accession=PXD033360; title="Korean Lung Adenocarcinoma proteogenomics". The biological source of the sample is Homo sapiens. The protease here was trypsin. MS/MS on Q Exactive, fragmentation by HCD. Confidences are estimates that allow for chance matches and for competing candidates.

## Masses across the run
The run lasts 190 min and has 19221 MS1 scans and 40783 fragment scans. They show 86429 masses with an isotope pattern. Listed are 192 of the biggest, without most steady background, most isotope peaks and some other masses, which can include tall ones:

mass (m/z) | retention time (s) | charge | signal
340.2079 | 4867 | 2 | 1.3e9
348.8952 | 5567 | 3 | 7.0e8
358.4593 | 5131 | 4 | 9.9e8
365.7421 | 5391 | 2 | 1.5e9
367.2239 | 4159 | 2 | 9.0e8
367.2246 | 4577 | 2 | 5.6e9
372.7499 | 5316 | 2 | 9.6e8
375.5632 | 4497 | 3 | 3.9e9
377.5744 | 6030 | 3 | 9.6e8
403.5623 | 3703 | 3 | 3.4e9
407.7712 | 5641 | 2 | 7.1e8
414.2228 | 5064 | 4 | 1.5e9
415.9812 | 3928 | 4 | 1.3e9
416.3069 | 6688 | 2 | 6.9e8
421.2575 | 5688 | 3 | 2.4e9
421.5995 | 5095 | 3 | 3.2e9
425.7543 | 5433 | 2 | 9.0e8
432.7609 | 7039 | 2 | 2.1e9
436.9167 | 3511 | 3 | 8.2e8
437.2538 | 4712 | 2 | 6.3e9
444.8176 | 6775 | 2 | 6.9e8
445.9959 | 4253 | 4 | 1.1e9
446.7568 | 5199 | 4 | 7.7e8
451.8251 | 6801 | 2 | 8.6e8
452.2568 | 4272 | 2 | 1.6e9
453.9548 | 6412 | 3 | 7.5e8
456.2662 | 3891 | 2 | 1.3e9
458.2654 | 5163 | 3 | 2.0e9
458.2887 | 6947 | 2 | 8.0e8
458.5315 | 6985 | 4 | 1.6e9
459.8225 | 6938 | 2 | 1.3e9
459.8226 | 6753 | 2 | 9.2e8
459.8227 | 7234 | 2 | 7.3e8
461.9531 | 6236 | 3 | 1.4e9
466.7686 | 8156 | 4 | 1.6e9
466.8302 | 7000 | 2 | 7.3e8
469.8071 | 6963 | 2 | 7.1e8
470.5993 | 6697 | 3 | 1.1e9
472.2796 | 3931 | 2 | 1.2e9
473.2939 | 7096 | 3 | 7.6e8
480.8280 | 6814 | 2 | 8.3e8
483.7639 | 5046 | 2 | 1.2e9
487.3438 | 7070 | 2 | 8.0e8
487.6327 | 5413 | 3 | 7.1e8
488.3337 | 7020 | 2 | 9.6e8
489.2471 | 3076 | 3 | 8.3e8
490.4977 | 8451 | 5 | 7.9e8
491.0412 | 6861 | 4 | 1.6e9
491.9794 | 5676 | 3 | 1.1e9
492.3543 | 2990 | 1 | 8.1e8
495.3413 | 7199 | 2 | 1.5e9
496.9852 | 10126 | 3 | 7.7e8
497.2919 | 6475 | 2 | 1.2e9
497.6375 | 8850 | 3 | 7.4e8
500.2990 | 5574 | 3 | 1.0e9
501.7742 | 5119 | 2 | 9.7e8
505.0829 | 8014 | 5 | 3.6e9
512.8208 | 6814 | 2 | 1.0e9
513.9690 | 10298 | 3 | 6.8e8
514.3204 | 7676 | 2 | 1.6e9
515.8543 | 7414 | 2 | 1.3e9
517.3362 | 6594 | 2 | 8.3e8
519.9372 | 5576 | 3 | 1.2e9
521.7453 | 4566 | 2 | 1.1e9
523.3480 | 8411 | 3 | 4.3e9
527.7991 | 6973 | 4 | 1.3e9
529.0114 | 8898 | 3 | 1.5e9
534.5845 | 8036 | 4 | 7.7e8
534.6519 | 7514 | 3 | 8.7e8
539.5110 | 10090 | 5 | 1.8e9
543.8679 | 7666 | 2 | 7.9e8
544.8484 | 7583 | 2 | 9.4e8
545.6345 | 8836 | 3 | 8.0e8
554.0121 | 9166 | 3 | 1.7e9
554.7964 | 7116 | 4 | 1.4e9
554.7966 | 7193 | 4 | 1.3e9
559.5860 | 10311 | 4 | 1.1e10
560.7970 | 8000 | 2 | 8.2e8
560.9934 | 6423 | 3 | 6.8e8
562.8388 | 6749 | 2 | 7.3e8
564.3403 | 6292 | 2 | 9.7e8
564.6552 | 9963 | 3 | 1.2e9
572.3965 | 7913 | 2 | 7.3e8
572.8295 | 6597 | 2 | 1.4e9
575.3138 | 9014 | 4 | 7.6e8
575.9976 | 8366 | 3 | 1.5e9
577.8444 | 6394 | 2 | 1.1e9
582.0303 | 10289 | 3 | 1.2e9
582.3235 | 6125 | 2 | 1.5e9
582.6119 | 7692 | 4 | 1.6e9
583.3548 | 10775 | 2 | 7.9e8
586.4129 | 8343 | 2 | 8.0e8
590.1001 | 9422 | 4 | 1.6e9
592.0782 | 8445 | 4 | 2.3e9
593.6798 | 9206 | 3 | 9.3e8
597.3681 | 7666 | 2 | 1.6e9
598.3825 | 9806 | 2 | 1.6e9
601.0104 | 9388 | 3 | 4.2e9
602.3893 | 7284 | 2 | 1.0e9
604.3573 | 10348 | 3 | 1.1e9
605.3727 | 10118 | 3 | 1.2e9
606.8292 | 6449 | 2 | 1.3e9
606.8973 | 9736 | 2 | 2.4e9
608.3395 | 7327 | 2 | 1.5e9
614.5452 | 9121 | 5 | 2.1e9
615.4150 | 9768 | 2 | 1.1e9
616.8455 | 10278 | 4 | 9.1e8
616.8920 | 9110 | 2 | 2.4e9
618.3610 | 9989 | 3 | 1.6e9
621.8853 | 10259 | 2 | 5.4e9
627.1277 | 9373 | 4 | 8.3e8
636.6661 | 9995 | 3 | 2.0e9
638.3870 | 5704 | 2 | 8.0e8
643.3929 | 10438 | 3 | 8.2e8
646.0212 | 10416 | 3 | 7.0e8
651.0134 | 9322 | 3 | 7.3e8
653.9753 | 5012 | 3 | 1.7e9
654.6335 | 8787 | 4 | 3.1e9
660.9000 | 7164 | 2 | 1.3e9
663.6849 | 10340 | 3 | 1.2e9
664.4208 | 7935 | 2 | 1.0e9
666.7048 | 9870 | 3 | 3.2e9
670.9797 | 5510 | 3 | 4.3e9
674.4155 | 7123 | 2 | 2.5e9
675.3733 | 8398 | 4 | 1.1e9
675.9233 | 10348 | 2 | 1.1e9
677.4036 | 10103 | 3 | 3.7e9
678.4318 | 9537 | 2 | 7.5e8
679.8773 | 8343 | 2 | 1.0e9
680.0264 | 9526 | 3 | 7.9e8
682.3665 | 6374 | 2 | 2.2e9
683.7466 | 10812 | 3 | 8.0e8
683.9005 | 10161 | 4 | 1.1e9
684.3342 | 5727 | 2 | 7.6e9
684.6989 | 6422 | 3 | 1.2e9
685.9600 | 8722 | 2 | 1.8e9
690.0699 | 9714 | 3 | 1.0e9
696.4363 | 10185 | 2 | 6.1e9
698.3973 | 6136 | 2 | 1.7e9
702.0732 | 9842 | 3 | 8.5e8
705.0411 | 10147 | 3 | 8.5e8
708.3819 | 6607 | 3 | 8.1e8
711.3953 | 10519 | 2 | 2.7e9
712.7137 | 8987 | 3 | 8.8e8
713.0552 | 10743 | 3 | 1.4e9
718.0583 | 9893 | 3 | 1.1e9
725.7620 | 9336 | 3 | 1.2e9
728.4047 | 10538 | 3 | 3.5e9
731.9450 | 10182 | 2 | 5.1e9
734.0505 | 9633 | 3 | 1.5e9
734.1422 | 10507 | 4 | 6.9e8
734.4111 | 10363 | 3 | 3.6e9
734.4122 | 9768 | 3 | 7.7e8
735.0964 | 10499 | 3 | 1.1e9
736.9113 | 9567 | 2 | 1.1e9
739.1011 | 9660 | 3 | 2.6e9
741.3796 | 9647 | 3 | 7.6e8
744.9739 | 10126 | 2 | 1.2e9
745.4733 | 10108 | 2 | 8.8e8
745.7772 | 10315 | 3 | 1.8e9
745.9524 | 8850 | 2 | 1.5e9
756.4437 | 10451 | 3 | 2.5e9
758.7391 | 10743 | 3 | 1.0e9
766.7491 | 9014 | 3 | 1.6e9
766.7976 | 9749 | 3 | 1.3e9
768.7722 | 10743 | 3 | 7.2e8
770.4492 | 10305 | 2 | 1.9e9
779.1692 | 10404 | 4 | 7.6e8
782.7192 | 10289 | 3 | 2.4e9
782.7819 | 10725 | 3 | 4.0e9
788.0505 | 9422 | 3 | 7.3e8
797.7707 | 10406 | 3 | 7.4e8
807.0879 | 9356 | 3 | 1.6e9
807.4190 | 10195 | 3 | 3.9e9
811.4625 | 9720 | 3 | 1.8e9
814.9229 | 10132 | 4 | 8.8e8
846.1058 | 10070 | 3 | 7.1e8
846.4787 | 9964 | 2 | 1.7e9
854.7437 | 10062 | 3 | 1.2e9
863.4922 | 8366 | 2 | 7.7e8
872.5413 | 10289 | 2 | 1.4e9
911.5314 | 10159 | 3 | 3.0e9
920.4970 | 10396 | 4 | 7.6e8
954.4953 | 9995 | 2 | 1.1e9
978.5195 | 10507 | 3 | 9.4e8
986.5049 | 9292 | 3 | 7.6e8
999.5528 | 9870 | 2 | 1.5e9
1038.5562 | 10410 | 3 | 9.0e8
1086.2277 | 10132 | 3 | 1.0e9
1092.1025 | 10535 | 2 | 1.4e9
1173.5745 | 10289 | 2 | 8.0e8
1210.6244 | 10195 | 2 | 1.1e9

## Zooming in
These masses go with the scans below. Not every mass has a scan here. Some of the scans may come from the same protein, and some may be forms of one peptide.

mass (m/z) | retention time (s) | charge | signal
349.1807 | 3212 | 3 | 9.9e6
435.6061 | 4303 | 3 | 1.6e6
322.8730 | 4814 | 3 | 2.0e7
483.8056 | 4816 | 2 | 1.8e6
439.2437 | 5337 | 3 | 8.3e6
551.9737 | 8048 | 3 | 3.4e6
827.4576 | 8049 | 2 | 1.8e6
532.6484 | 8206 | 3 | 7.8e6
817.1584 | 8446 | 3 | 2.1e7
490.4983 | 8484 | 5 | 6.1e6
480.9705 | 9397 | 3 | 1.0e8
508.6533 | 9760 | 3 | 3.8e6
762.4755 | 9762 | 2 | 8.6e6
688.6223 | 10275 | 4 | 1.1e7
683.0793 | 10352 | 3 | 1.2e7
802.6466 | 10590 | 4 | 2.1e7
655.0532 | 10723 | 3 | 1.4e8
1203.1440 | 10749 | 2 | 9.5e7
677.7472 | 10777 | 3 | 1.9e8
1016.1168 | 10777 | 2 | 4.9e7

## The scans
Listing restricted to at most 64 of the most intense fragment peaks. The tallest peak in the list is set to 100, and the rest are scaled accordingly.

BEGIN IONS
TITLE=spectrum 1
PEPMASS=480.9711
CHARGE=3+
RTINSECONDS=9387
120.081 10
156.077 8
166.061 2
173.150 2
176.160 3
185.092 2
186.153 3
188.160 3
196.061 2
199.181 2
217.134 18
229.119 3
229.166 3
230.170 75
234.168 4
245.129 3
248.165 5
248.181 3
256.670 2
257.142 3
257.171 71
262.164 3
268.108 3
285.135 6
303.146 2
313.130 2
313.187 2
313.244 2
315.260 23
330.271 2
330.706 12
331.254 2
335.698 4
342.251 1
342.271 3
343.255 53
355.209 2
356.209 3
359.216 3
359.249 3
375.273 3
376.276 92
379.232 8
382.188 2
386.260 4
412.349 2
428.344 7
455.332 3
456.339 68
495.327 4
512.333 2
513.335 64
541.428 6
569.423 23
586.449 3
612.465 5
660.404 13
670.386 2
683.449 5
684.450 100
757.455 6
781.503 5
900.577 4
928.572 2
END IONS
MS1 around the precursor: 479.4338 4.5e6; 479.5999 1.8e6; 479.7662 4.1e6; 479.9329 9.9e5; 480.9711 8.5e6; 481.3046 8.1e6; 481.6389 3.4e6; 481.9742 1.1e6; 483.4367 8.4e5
Fragment annotation: y1 376.276, y2 513.335, y2(2+) 257.171, y3 660.404, y3(2+) 330.706, y4 757.455, y4(2+) 379.232, b1 343.255, b2 456.339, b3 569.423, b4 684.450, b5 781.503, b6 928.572, y1-NH3 359.249, y2-H2O 495.327, a1 315.260, a2 428.344, a3 541.428, a6 900.577, int PF-CO 217.134, int ID 229.119, int PF 245.129, int FH-CO 257.142, int FH 285.135, int PFH 382.188, imm(F) 120.081, tag ion 230.170
Proposed sequence: [+229.1629]-ILIDPFHK[+229.1629] - almost certain, 99%
From: Large ribosomal subunit protein eL15 (RPL15, P61313)

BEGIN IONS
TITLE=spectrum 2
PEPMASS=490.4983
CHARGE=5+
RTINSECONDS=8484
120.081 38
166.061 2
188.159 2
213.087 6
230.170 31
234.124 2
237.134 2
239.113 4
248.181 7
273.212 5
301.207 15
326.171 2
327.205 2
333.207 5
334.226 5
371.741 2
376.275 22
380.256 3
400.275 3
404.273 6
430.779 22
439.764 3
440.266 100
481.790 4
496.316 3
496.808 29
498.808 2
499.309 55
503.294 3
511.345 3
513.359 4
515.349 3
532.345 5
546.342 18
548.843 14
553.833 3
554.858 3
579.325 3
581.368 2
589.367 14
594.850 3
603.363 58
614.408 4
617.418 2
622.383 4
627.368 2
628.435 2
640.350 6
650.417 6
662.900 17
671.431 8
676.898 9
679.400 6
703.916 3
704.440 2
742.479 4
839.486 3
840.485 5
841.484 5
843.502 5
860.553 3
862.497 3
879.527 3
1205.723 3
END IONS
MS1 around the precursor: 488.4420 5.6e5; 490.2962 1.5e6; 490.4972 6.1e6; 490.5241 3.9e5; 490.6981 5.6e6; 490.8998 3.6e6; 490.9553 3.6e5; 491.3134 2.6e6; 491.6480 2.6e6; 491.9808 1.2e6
Fragment annotation: y1 376.275, y4(2+) 380.256, y5 860.553, y5(2+) 430.779, y6(2+) 499.309, y6(3+) 333.207, y7(2+) 548.843, y8(2+) 622.383, y9(2+) 679.400, b1 301.207, b3 511.345, b4(2+) 334.226, b6 879.527, b6(2+) 440.266, b7(2+) 496.808, b8(2+) 546.342, b9 1205.723, b9(2+) 603.363, b10(2+) 676.898, y2-NH3 515.349, y3-NH3 628.435, y4-NH3 742.479, y4-NH3(2+) 371.741, b4-NH3 650.417, b6-NH3 862.497, b9-NH3(2+) 594.850, a1 273.212, int PD 213.087, int VH 237.134, int HT 239.113, int PDI 326.171, int IVN 327.205, int PIRPD 579.325, imm(F) 120.081, tag ion 230.170
Proposed sequence: [+229.1629]-APIRPDIVNFVHTNLRK[+229.1629] - almost certain, 99%
From: Large ribosomal subunit protein uL4 (RPL4, P36578)

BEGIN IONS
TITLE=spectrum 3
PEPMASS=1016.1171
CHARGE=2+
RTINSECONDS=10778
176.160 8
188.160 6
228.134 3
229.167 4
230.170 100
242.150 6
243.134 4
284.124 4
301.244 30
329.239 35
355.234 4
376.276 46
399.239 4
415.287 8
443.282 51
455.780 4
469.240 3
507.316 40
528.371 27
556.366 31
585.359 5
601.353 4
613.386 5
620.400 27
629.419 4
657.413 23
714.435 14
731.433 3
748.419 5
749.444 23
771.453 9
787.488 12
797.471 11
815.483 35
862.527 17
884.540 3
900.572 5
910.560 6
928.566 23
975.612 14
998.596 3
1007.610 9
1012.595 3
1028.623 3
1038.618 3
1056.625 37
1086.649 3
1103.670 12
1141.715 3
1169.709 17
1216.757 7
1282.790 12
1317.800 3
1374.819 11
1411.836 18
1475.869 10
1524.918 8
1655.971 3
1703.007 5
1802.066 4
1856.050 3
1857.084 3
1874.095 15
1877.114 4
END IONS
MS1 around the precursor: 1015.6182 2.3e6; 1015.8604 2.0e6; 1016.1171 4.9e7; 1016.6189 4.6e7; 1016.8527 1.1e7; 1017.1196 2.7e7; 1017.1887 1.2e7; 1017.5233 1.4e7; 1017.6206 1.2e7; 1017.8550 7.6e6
Fragment annotation: y1 376.276, y2 507.316, y3 620.400, y4 749.444, y5 862.527, y6 975.612, y7 1103.670, y8 1216.757, y9 1317.800, y10 1374.819, y11 1475.869, y13 1703.007, b1 329.239, b2 443.282, b3 556.366, b4 657.413, b5 714.435, b6 815.483, b7 928.566, b8 1056.625, b9 1169.709, b10 1282.790, b11 1411.836, b12 1524.918, b13 1655.971, y4-H2O 731.433, y7-NH3 1086.649, b6-H2O 797.471, b7-H2O 910.560, b8-H2O 1038.618, a1 301.244, a2 415.287, a3 528.371, a4 629.419, a6 787.488, a7 900.572, a8 1028.623, a9 1141.715, prec-NH3(2+) 1007.610, int NL 228.134, int IQ 242.150, int LE 243.134, int IQL 355.234, tag ion 230.170
Proposed sequence: [+229.1629]-VNLTGTIQLLEIMK[+229.1629] - almost certain, 99%
From: UDP-glucose 4-epimerase (GALE, Q14376)

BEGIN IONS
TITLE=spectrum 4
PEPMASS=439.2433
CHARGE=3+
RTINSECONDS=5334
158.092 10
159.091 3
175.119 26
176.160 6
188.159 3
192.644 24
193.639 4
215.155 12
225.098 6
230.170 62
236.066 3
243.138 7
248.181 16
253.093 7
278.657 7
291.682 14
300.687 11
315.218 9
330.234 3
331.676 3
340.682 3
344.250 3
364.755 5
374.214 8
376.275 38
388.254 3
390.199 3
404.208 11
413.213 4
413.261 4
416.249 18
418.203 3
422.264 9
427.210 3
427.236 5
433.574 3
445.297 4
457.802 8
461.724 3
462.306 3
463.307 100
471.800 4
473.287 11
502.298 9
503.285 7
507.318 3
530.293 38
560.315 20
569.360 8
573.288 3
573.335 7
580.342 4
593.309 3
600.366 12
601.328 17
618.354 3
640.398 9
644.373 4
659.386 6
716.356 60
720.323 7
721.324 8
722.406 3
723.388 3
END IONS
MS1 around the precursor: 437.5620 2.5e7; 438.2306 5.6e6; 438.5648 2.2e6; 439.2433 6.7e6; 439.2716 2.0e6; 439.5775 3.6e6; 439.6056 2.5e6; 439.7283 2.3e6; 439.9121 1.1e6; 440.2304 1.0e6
Fragment annotation: y1 376.275, y2 463.307, y3 600.366, y3(2+) 300.687, b1 416.249, b2 530.293, b3 601.328, b4 716.356, b5(2+) 427.210, y2-H2O 445.297, y3-H2O(2+) 291.682, b5-H2O(2+) 418.203, b6-H2O(2+) 461.724, a1 388.254, a2 502.298, a3 573.335, int HS 225.098, int DH 253.093, imm(W) 159.091, tag ion 230.170
Proposed sequence: [+229.1629]-WNADHSK[+229.1629] - almost certain, 99%
From: Golgin subfamily A member 5 (GOLGA5, Q8TBA6)

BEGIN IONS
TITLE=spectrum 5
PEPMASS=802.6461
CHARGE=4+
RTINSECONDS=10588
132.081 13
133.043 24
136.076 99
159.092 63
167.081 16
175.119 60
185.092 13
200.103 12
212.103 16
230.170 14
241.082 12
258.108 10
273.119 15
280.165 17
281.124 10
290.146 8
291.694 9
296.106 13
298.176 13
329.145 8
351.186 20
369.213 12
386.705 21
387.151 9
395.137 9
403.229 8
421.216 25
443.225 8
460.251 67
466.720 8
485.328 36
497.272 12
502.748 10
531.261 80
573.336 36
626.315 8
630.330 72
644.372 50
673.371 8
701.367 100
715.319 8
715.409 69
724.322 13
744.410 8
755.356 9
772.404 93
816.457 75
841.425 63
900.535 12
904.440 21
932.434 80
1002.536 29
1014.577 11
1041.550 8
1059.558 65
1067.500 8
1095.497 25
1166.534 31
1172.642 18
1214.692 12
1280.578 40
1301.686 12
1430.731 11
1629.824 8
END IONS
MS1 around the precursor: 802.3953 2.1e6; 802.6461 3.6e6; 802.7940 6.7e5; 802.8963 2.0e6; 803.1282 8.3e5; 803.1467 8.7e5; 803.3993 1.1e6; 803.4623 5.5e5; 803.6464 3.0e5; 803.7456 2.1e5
Fragment annotation: y1 175.119, y2 290.146, y3 403.229, y4 460.251, y5 573.336, y6 644.372, y7 715.409, y8 816.457, y9 1002.536, y10 1059.558, y11 1172.642, y12 1301.686, y13 1430.731, y15 1629.824, b3 531.261, b4 630.330, b5 701.367, b6 772.404, b7 932.434, b8 1095.497, b9 1166.534, b10 1280.578, y2-NH3 273.119, y4-NH3 443.225, y10-H2O 1041.550, a5 673.371, a6 744.410, a7 904.440, a8 1067.500, int PS-H2O 167.081, int PS 185.092, int AQ 200.103, int NP 212.103, int QE 258.108, int PSL-H2O 280.165, int PSL 298.176, int AQE 329.145, int PSLA 369.213, int QEE 387.151, int AC[+57.0215]Y 395.137, int PSLAQ 497.272, int PSLAQE 626.315, imm(C(cam)) 133.043, imm(Y) 136.076, imm(W) 159.092, tag ion 230.170
Proposed sequence: [+229.1629]-EGDVAAC[+57.0215]YANPSLAQEELGWTAALGLDR isolated at M+1 - almost certain, 98%
From: UDP-glucose 4-epimerase (GALE, Q14376)

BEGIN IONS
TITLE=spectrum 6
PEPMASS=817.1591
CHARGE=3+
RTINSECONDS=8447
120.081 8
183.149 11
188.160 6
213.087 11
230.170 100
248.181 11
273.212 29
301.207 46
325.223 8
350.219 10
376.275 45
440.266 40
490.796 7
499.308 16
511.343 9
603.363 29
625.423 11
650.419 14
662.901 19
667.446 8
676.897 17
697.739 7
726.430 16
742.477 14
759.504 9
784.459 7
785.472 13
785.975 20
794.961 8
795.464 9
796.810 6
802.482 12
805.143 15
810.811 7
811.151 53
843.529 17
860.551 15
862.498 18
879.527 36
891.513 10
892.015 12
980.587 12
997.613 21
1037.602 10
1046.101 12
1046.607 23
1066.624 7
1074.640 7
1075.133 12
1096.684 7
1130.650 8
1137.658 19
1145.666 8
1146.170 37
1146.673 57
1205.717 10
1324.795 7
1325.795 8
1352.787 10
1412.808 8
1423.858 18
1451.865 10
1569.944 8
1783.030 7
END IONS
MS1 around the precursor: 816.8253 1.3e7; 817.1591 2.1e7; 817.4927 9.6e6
Fragment annotation: y1 376.275, y4 759.504, y5 860.551, y6 997.613, y6(2+) 499.308, y7 1096.684, y11 1569.944, y11(2+) 785.472, y13(2+) 891.513, y16(2+) 1074.640, b1 301.207, b3 511.343, b4 667.446, b6 879.527, b6(2+) 440.266, b9 1205.717, b9(2+) 603.363, b10 1352.787, b10(2+) 676.897, b11 1451.865, b11(2+) 726.430, b12(2+) 794.961, y4-NH3 742.477, y5-NH3 843.529, y6-NH3 980.587, y6-NH3(2+) 490.796, b4-NH3 650.419, b4-H2O(2+) 325.223, b6-NH3 862.498, a1 273.212, a10 1324.795, a11 1423.858, prec-H2O(3+) 810.811, prec-NH3(3+) 811.151, int PD 213.087, imm(F) 120.081, tag ion 230.170, y11(2+) 13C 785.975, b12(2+) 13C 795.464, y13(2+) 13C 892.015, y16(2+) 13C 1075.133, a10 13C 1325.795
Proposed sequence: [+229.1629]-APIRPDIVNFVHTNLRK[+229.1629] isolated at M+1 - almost certain, 99%
From: Large ribosomal subunit protein uL4 (RPL4, P36578)

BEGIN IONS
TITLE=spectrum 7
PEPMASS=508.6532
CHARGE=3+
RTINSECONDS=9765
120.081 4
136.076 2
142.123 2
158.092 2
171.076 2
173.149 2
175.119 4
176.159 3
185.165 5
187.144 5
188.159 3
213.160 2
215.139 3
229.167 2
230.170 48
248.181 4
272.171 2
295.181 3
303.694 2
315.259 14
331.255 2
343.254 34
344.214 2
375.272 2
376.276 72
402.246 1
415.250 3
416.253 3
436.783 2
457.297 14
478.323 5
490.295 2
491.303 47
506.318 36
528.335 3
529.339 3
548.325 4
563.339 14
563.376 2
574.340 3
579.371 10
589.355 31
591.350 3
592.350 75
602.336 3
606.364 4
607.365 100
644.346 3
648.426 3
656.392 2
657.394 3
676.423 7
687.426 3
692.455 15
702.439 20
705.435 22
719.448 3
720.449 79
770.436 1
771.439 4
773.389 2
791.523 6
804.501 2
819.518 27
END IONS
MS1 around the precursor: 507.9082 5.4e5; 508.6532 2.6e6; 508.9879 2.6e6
Fragment annotation: y1 376.276, y2 491.303, y3 592.350, y4 705.435, y5 804.501, y8(2+) 591.350, b1 343.254, b2 506.318, b3 607.365, b4 720.449, b5 819.518, y3-H2O 574.340, y4-H2O 687.426, y4-H2O(2+) 344.214, b3-H2O 589.355, b4-H2O 702.439, a1 315.259, a2 478.323, a3 579.371, a4 692.455, a5 791.523, int LV-CO 185.165, int TL-CO 187.144, int LV 213.160, int TL 215.139, imm(Y) 136.076, tag ion 230.170
Proposed sequence: [+229.1629]-LYTLVITDK[+229.1629] - almost certain, 99%
From: Large ribosomal subunit protein eL38 (RPL38, P63173)

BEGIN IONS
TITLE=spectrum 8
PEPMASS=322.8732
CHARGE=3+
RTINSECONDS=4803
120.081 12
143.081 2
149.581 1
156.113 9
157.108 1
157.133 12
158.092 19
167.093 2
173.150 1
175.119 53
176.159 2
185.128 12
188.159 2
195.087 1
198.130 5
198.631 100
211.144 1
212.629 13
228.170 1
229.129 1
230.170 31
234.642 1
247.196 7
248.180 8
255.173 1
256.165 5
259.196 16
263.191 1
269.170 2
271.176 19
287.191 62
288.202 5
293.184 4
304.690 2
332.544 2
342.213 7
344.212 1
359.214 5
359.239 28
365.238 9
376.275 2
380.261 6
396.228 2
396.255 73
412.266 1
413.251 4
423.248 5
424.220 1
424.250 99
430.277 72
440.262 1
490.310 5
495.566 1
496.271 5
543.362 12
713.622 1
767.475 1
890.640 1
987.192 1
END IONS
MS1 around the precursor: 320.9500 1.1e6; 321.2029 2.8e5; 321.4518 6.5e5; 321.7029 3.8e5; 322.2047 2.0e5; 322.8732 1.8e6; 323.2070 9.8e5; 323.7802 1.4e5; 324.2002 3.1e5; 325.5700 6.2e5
Fragment annotation: y1 175.119, y2 288.202, y3 359.239, y4 430.277, y5 543.362, b1 287.191, b2 424.250, b2(2+) 212.629, b3(2+) 269.170, b4(2+) 304.690, y1-H2O 157.108, y1-NH3 158.092, y2-NH3 271.176, y3-NH3 342.213, y4-H2O 412.266, y4-NH3 413.251, a1 259.196, a2 396.255, int AA 143.081, int IA-CO 157.133, int IA 185.128, int IAA 256.165, tag ion 230.170
Proposed sequence: [+229.1629]-GHIAALR - almost certain, 99%
From: UDP-glucose 4-epimerase (GALE, Q14376)

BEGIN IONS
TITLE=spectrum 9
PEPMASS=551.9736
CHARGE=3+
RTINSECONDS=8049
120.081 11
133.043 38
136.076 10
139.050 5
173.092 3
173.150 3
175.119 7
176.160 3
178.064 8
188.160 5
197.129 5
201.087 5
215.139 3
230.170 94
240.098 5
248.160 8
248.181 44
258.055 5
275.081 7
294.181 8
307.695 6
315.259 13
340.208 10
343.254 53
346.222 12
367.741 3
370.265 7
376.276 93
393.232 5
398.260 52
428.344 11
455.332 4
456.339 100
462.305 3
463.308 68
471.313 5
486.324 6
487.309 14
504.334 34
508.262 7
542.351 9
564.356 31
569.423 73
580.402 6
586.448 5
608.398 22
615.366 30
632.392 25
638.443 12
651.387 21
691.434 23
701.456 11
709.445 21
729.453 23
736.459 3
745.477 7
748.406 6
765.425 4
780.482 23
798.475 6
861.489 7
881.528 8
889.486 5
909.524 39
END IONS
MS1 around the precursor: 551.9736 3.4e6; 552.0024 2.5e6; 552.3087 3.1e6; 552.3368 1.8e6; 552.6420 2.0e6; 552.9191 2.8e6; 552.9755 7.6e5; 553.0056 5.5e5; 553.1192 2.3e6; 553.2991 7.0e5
Fragment annotation: y1 376.276, y2 463.308, y3 564.356, y4 651.387, y5 765.425, b1 343.254, b2 456.339, b3 569.423, b4 729.453, b5 889.486, y5-NH3 748.406, a1 315.259, a2 428.344, a4 701.456, a5 861.489, int C[+57.0215]N 275.081, imm(C(cam)) 133.043, tag ion 230.170
Proposed sequence: [+229.1629]-LILC[+57.0215]C[+57.0215]NSTSK[+229.1629] - almost certain, 99%
From: Replication factor C subunit 3 (RFC3, P40938)

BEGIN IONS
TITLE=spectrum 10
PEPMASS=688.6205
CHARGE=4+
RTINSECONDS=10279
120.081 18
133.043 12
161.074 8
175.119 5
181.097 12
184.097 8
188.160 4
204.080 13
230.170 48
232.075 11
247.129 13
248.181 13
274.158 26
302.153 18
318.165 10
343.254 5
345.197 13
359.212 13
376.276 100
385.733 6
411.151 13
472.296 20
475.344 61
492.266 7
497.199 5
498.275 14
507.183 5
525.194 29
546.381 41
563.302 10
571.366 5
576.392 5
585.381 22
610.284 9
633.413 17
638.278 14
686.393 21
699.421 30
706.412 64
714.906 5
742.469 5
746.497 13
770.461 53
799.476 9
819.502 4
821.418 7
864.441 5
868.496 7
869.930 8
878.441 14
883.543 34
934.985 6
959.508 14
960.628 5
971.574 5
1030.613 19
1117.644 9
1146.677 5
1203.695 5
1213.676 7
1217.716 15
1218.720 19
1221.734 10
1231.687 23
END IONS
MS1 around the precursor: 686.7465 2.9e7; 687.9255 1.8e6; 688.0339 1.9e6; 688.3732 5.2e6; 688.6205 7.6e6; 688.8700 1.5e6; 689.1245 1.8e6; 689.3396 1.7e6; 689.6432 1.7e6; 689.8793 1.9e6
Fragment annotation: y1 376.276, y2 475.344, y3 546.381, y4 706.412, y5 819.502, b1 359.212, b2 472.296, b3 585.381, b4 699.421, b5 770.461, b6 883.543, b7 1030.613, b8 1117.644, b9 1231.687, y4-NH3(2+) 345.197, b9-H2O 1213.676, a5 742.469, a9 1203.695, int C[+57.0215]A-CO 204.080, int C[+57.0215]A 232.075, imm(F) 120.081, imm(C(cam)) 133.043, tag ion 230.170
Proposed sequence: [+229.1629]-ELLNALFSNPM[+15.9949]DDNLIC[+57.0215]AVK[+229.1629] - highly likely, 90%
From: Polyadenylate-binding protein-interacting protein 1 (PAIP1, Q9H074)

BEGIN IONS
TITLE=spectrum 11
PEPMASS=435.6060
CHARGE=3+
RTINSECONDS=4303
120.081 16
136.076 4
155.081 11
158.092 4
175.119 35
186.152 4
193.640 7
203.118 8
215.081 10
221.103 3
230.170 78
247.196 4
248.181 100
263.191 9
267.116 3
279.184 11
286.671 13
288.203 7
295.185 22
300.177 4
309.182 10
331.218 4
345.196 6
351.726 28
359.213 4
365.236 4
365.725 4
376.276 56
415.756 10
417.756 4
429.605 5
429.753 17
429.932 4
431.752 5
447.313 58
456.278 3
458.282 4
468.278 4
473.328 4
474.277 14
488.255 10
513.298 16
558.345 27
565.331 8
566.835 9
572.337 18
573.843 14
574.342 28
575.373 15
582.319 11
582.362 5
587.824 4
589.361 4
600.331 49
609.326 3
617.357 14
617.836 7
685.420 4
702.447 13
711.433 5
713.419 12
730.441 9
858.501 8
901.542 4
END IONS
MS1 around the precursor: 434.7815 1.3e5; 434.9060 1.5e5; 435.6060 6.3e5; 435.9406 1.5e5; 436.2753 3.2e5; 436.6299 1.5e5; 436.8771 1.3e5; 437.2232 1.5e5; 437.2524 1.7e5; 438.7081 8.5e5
Fragment annotation: y1 376.276, y2 447.313, y3 575.373, b1(2+) 193.640, b4 617.357, b4(2+) 309.182, b5 730.441, b5(2+) 365.725, b6 858.501, b6(2+) 429.753, y3-NH3 558.345, b2-NH3 456.278, b3-NH3 513.298, b4-NH3 600.331, b4-H2O(2+) 300.177, b5-NH3 713.419, a4 589.361, a5 702.447, prec-H2O(3+) 429.605, prec-NH3(3+) 429.932, tag ion 230.170
Proposed sequence: [+229.1629]-RSGSIQAK[+229.1629] - almost certain, 99%
From: Nexilin (NEXN, Q0ZGT2)

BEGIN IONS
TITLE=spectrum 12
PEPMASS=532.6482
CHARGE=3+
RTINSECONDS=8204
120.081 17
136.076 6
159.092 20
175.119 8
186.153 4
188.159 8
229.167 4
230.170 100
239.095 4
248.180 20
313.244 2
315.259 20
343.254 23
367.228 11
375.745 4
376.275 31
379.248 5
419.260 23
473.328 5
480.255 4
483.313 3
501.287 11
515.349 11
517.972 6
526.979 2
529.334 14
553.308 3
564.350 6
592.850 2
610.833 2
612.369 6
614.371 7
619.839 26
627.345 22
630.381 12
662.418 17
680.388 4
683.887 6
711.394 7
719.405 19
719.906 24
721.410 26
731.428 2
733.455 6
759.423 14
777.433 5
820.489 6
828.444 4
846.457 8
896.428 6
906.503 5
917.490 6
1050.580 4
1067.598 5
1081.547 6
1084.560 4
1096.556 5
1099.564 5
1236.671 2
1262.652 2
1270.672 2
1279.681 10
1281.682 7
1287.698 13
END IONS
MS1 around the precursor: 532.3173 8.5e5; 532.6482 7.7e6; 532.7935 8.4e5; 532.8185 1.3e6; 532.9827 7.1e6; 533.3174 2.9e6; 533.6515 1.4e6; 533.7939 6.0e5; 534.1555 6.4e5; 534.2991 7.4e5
Fragment annotation: y1 376.275, y4(2+) 375.745, y5(2+) 419.260, y7 1067.598, y8(2+) 627.345, b1 343.254, b2 529.334, b3 630.381, b4 759.423, b5 846.457, b6 917.490, b8(2+) 610.833, y2-NH3 515.349, y3-NH3 662.418, y4-NH3 733.455, y4-NH3(2+) 367.228, y5-NH3 820.489, y7-NH3 1050.580, b3-H2O 612.369, b5-H2O 828.444, a1 315.259, a4 731.428, imm(F) 120.081, imm(W) 159.092, tag ion 230.170
Proposed sequence: [+229.1629]-IWTESAFRK[+229.1629] - almost certain, 99%
From: Large ribosomal subunit protein uL4 (RPL4, P36578)

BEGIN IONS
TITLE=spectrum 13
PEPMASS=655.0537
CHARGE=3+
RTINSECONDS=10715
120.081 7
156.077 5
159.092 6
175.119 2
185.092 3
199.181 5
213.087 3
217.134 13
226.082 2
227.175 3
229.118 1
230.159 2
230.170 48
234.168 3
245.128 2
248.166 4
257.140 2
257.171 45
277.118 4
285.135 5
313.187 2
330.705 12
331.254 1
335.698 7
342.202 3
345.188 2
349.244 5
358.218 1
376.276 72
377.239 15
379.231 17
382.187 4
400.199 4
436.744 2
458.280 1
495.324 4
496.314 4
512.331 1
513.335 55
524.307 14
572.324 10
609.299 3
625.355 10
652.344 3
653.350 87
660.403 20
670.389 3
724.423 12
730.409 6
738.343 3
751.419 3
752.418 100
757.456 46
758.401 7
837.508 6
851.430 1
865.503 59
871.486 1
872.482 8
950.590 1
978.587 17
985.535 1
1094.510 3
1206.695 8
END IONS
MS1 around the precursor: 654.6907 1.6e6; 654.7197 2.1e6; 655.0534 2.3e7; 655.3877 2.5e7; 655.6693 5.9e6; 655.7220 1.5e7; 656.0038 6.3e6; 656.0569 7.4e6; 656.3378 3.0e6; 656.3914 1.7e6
Against scan 1, this peptide measures about 522.25 Da heavier. Shared peaks include that scan's y1, y2, y2(2+), y3, y3(2+), y4 and y4(2+). Moved by the same mass: scan 1's b1 to 865.503 (b5 here), b2 to 978.587 (b6 here), b4 to 1206.695 (b8 here).
Fragment annotation: y1 376.276, y2 513.335, y2(2+) 257.171, y3 660.403, y3(2+) 330.705, y4 757.456, y4(2+) 379.231, y5 872.482, y5(2+) 436.744, b1 377.239, b2 524.307, b3 653.350, b4 752.418, b5 865.503, b6 978.587, b8 1206.695, y2-H2O 495.324, a1 349.244, a2 496.314, a3 625.355, a4 724.423, a5 837.508, a6 950.590, int DP-CO 185.092, int IL-CO 199.181, int DP 213.087, int PF-CO 217.134, int IL 227.175, int EV 229.118, int PF 245.128, int FH-CO 257.140, int FE 277.118, int FH 285.135, int EVI 342.202, int PFH 382.187, imm(F) 120.081, tag ion 230.170
Proposed sequence: [+229.1629]-FFEVILIDPFHK[+229.1629] - almost certain, 99%
From: Large ribosomal subunit protein eL15 (RPL15, P61313)

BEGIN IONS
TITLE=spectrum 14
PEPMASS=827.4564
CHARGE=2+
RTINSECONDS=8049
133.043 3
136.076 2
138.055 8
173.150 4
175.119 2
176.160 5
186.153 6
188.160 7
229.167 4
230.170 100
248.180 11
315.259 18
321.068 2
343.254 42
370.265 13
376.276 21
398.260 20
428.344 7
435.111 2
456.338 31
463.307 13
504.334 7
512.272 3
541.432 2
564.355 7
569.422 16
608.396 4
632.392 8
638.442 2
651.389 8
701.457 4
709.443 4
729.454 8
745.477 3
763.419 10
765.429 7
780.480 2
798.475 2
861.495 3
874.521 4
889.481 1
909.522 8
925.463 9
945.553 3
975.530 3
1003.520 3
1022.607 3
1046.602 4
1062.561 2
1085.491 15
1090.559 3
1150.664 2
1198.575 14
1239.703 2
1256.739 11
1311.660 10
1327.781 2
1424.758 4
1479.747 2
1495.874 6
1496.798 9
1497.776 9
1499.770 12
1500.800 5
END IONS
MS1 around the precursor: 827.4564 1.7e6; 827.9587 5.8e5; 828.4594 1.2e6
The same neutral mass as scan 9, at another charge and at about the same time. Recurring here: that scan's b3, b4, b5, y1, y2, y3, y4 and y5.
Fragment annotation: y1 376.276, y2 463.307, y3 564.355, y4 651.389, y5 765.429, y6 925.463, y7 1085.491, y8 1198.575, y9 1311.660, b1 343.254, b2 456.338, b3 569.422, b4 729.454, b5 889.481, b6 1003.520, b7 1090.559, a1 315.259, a2 428.344, a3 541.432, a4 701.457, a6 975.530, a7 1062.561, int C[+57.0215]C[+57.0215] 321.068, int C[+57.0215]C[+57.0215]N 435.111, imm(C(cam)) 133.043, tag ion 230.170
Proposed sequence: [+229.1629]-LILC[+57.0215]C[+57.0215]NSTSK[+229.1629] - almost certain, 99%
From: Replication factor C subunit 3 (RFC3, P40938)

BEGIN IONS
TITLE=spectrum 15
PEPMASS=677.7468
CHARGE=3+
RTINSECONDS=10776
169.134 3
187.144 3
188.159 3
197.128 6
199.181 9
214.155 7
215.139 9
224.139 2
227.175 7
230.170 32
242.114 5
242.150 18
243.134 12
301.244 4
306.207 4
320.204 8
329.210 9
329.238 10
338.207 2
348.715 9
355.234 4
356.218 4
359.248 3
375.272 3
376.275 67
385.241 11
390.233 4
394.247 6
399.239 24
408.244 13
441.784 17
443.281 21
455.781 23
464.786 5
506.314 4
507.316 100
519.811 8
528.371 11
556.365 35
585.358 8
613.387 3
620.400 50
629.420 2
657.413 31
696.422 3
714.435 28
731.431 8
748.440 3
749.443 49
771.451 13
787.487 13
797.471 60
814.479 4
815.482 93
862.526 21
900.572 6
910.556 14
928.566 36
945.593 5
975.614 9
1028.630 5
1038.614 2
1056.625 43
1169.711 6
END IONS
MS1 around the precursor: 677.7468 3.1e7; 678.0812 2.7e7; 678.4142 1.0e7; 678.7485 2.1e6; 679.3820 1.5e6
The same neutral mass as scan 3, in a different charge state and at about the same time. Recurring here: that scan's b8, b9, y1, y2, y3, y4, y5 and y6.
Fragment annotation: y1 376.275, y2 507.316, y3 620.400, y4 749.443, y5 862.526, y6 975.614, b1 329.238, b2 443.281, b3 556.365, b4 657.413, b5 714.435, b6 815.482, b7 928.566, b8 1056.625, b9 1169.711, y1-NH3 359.248, y4-H2O 731.431, b5-H2O 696.422, b6-H2O 797.471, b7-H2O 910.556, b8-H2O 1038.614, a1 301.244, a3 528.371, a4 629.420, a6 787.487, a7 900.572, a8 1028.630, int LT-CO 187.144, int LT-H2O 197.128, int LL-CO 199.181, int IQ-CO 214.155, int LT 215.139, int LL 227.175, int IQ 242.150, int LE 243.134, int LLE-H2O 338.207, int IQL 355.234, int LLE 356.218, tag ion 230.170
Proposed sequence: [+229.1629]-VNLTGTIQLLEIMK[+229.1629] - almost certain, 99%
From: UDP-glucose 4-epimerase (GALE, Q14376)

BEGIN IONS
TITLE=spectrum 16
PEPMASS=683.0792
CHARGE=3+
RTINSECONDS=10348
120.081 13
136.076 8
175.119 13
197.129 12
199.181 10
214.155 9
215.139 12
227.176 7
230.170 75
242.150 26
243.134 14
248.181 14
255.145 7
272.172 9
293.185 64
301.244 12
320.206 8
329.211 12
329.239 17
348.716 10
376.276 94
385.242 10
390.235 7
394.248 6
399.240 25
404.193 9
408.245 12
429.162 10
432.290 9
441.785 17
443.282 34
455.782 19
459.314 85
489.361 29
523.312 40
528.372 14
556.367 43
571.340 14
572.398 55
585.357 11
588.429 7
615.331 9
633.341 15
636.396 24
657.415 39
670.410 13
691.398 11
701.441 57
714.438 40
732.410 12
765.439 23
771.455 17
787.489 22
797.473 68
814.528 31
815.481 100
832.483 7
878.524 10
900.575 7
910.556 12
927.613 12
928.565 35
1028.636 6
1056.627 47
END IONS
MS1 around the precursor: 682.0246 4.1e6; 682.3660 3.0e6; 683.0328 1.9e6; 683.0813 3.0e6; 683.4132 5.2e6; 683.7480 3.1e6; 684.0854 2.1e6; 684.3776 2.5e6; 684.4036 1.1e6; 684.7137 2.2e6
Against scan 3, the neutral mass is about 16.00 Da heavier. Shared peaks include scan 3's b2, b3, b4, b5, b6, b7, b8 and y1. Moved by the same mass: that scan's y2 to 523.312, y3 to 636.396, y4 to 765.439, y5 to 878.524.
Fragment annotation: y1 376.276, y2 523.312, y3 636.396, y4 765.439, y5 878.524, b1 329.239, b2 443.282, b3 556.367, b4 657.415, b5 714.438, b6 815.481, b7 928.565, b8 1056.627, y2-CH4SO 459.314, y3-CH4SO 572.398, y4-CH4SO 701.441, y5-CH4SO 814.528, y6-CH4SO 927.613, b6-H2O 797.473, b7-H2O 910.556, a1 301.244, a3 528.372, a6 787.489, a7 900.575, a8 1028.636, int LT-H2O 197.129, int LL-CO 199.181, int IQ-CO 214.155, int LT 215.139, int LL 227.176, int IQ 242.150, int LE 243.134, tag ion 230.170
Proposed sequence: [+229.1629]-VNLTGTIQLLEIM[+15.9949]K[+229.1629] - almost certain, 99%
From: UDP-glucose 4-epimerase (GALE, Q14376)

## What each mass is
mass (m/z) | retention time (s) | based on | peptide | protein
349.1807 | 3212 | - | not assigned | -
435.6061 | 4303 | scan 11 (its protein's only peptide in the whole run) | [+229.1629]-RSGSIQAK[+229.1629] | NEXN (rests on one peptide)
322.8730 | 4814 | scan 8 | [+229.1629]-GHIAALR | GALE
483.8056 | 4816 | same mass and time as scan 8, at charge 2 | [+229.1629]-GHIAALR | GALE
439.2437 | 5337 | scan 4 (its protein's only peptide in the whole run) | [+229.1629]-WNADHSK[+229.1629] | GOLGA5 (rests on one peptide)
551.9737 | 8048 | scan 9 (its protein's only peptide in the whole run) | [+229.1629]-LILC[+57.0215]C[+57.0215]NSTSK[+229.1629] | RFC3 (rests on one peptide)
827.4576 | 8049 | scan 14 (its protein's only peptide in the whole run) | [+229.1629]-LILC[+57.0215]C[+57.0215]NSTSK[+229.1629] | RFC3 (rests on one peptide)
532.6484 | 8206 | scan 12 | [+229.1629]-IWTESAFRK[+229.1629] | RPL4
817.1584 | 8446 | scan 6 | [+229.1629]-APIRPDIVNFVHTNLRK[+229.1629] isolated at M+1 | RPL4
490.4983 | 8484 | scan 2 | [+229.1629]-APIRPDIVNFVHTNLRK[+229.1629] | RPL4
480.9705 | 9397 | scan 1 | [+229.1629]-ILIDPFHK[+229.1629] | RPL15
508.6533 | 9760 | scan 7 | [+229.1629]-LYTLVITDK[+229.1629] | RPL38
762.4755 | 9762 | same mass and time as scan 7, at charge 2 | [+229.1629]-LYTLVITDK[+229.1629] | RPL38
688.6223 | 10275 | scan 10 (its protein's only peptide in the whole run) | [+229.1629]-ELLNALFSNPM[+15.9949]DDNLIC[+57.0215]AVK[+229.1629] | PAIP1 (rests on one peptide)
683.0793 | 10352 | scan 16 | [+229.1629]-VNLTGTIQLLEIM[+15.9949]K[+229.1629] | GALE
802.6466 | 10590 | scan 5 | [+229.1629]-EGDVAAC[+57.0215]YANPSLAQEELGWTAALGLDR isolated at M+1 | GALE
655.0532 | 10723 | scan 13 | [+229.1629]-FFEVILIDPFHK[+229.1629] | RPL15
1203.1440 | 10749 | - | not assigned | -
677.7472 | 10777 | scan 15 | [+229.1629]-VNLTGTIQLLEIMK[+229.1629] | GALE
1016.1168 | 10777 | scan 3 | [+229.1629]-VNLTGTIQLLEIMK[+229.1629] | GALE

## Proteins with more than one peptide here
- Scans 1 and 13: 2 peptides of Large ribosomal subunit protein eL15 (RPL15, P61313). These scans cover residues 129-140 of its 204 residues.
- Scans 2, 6 and 12: 2 peptides of Large ribosomal subunit protein uL4 (RPL4, P36578). These scans cover residues 30-46 and 251-259 of its 427 residues.
- Scans 3, 5, 8, 15 and 16: 3 peptides of UDP-glucose 4-epimerase (GALE, Q14376). These scans cover residues 107-120, 250-256 and 301-328 of its 348 residues.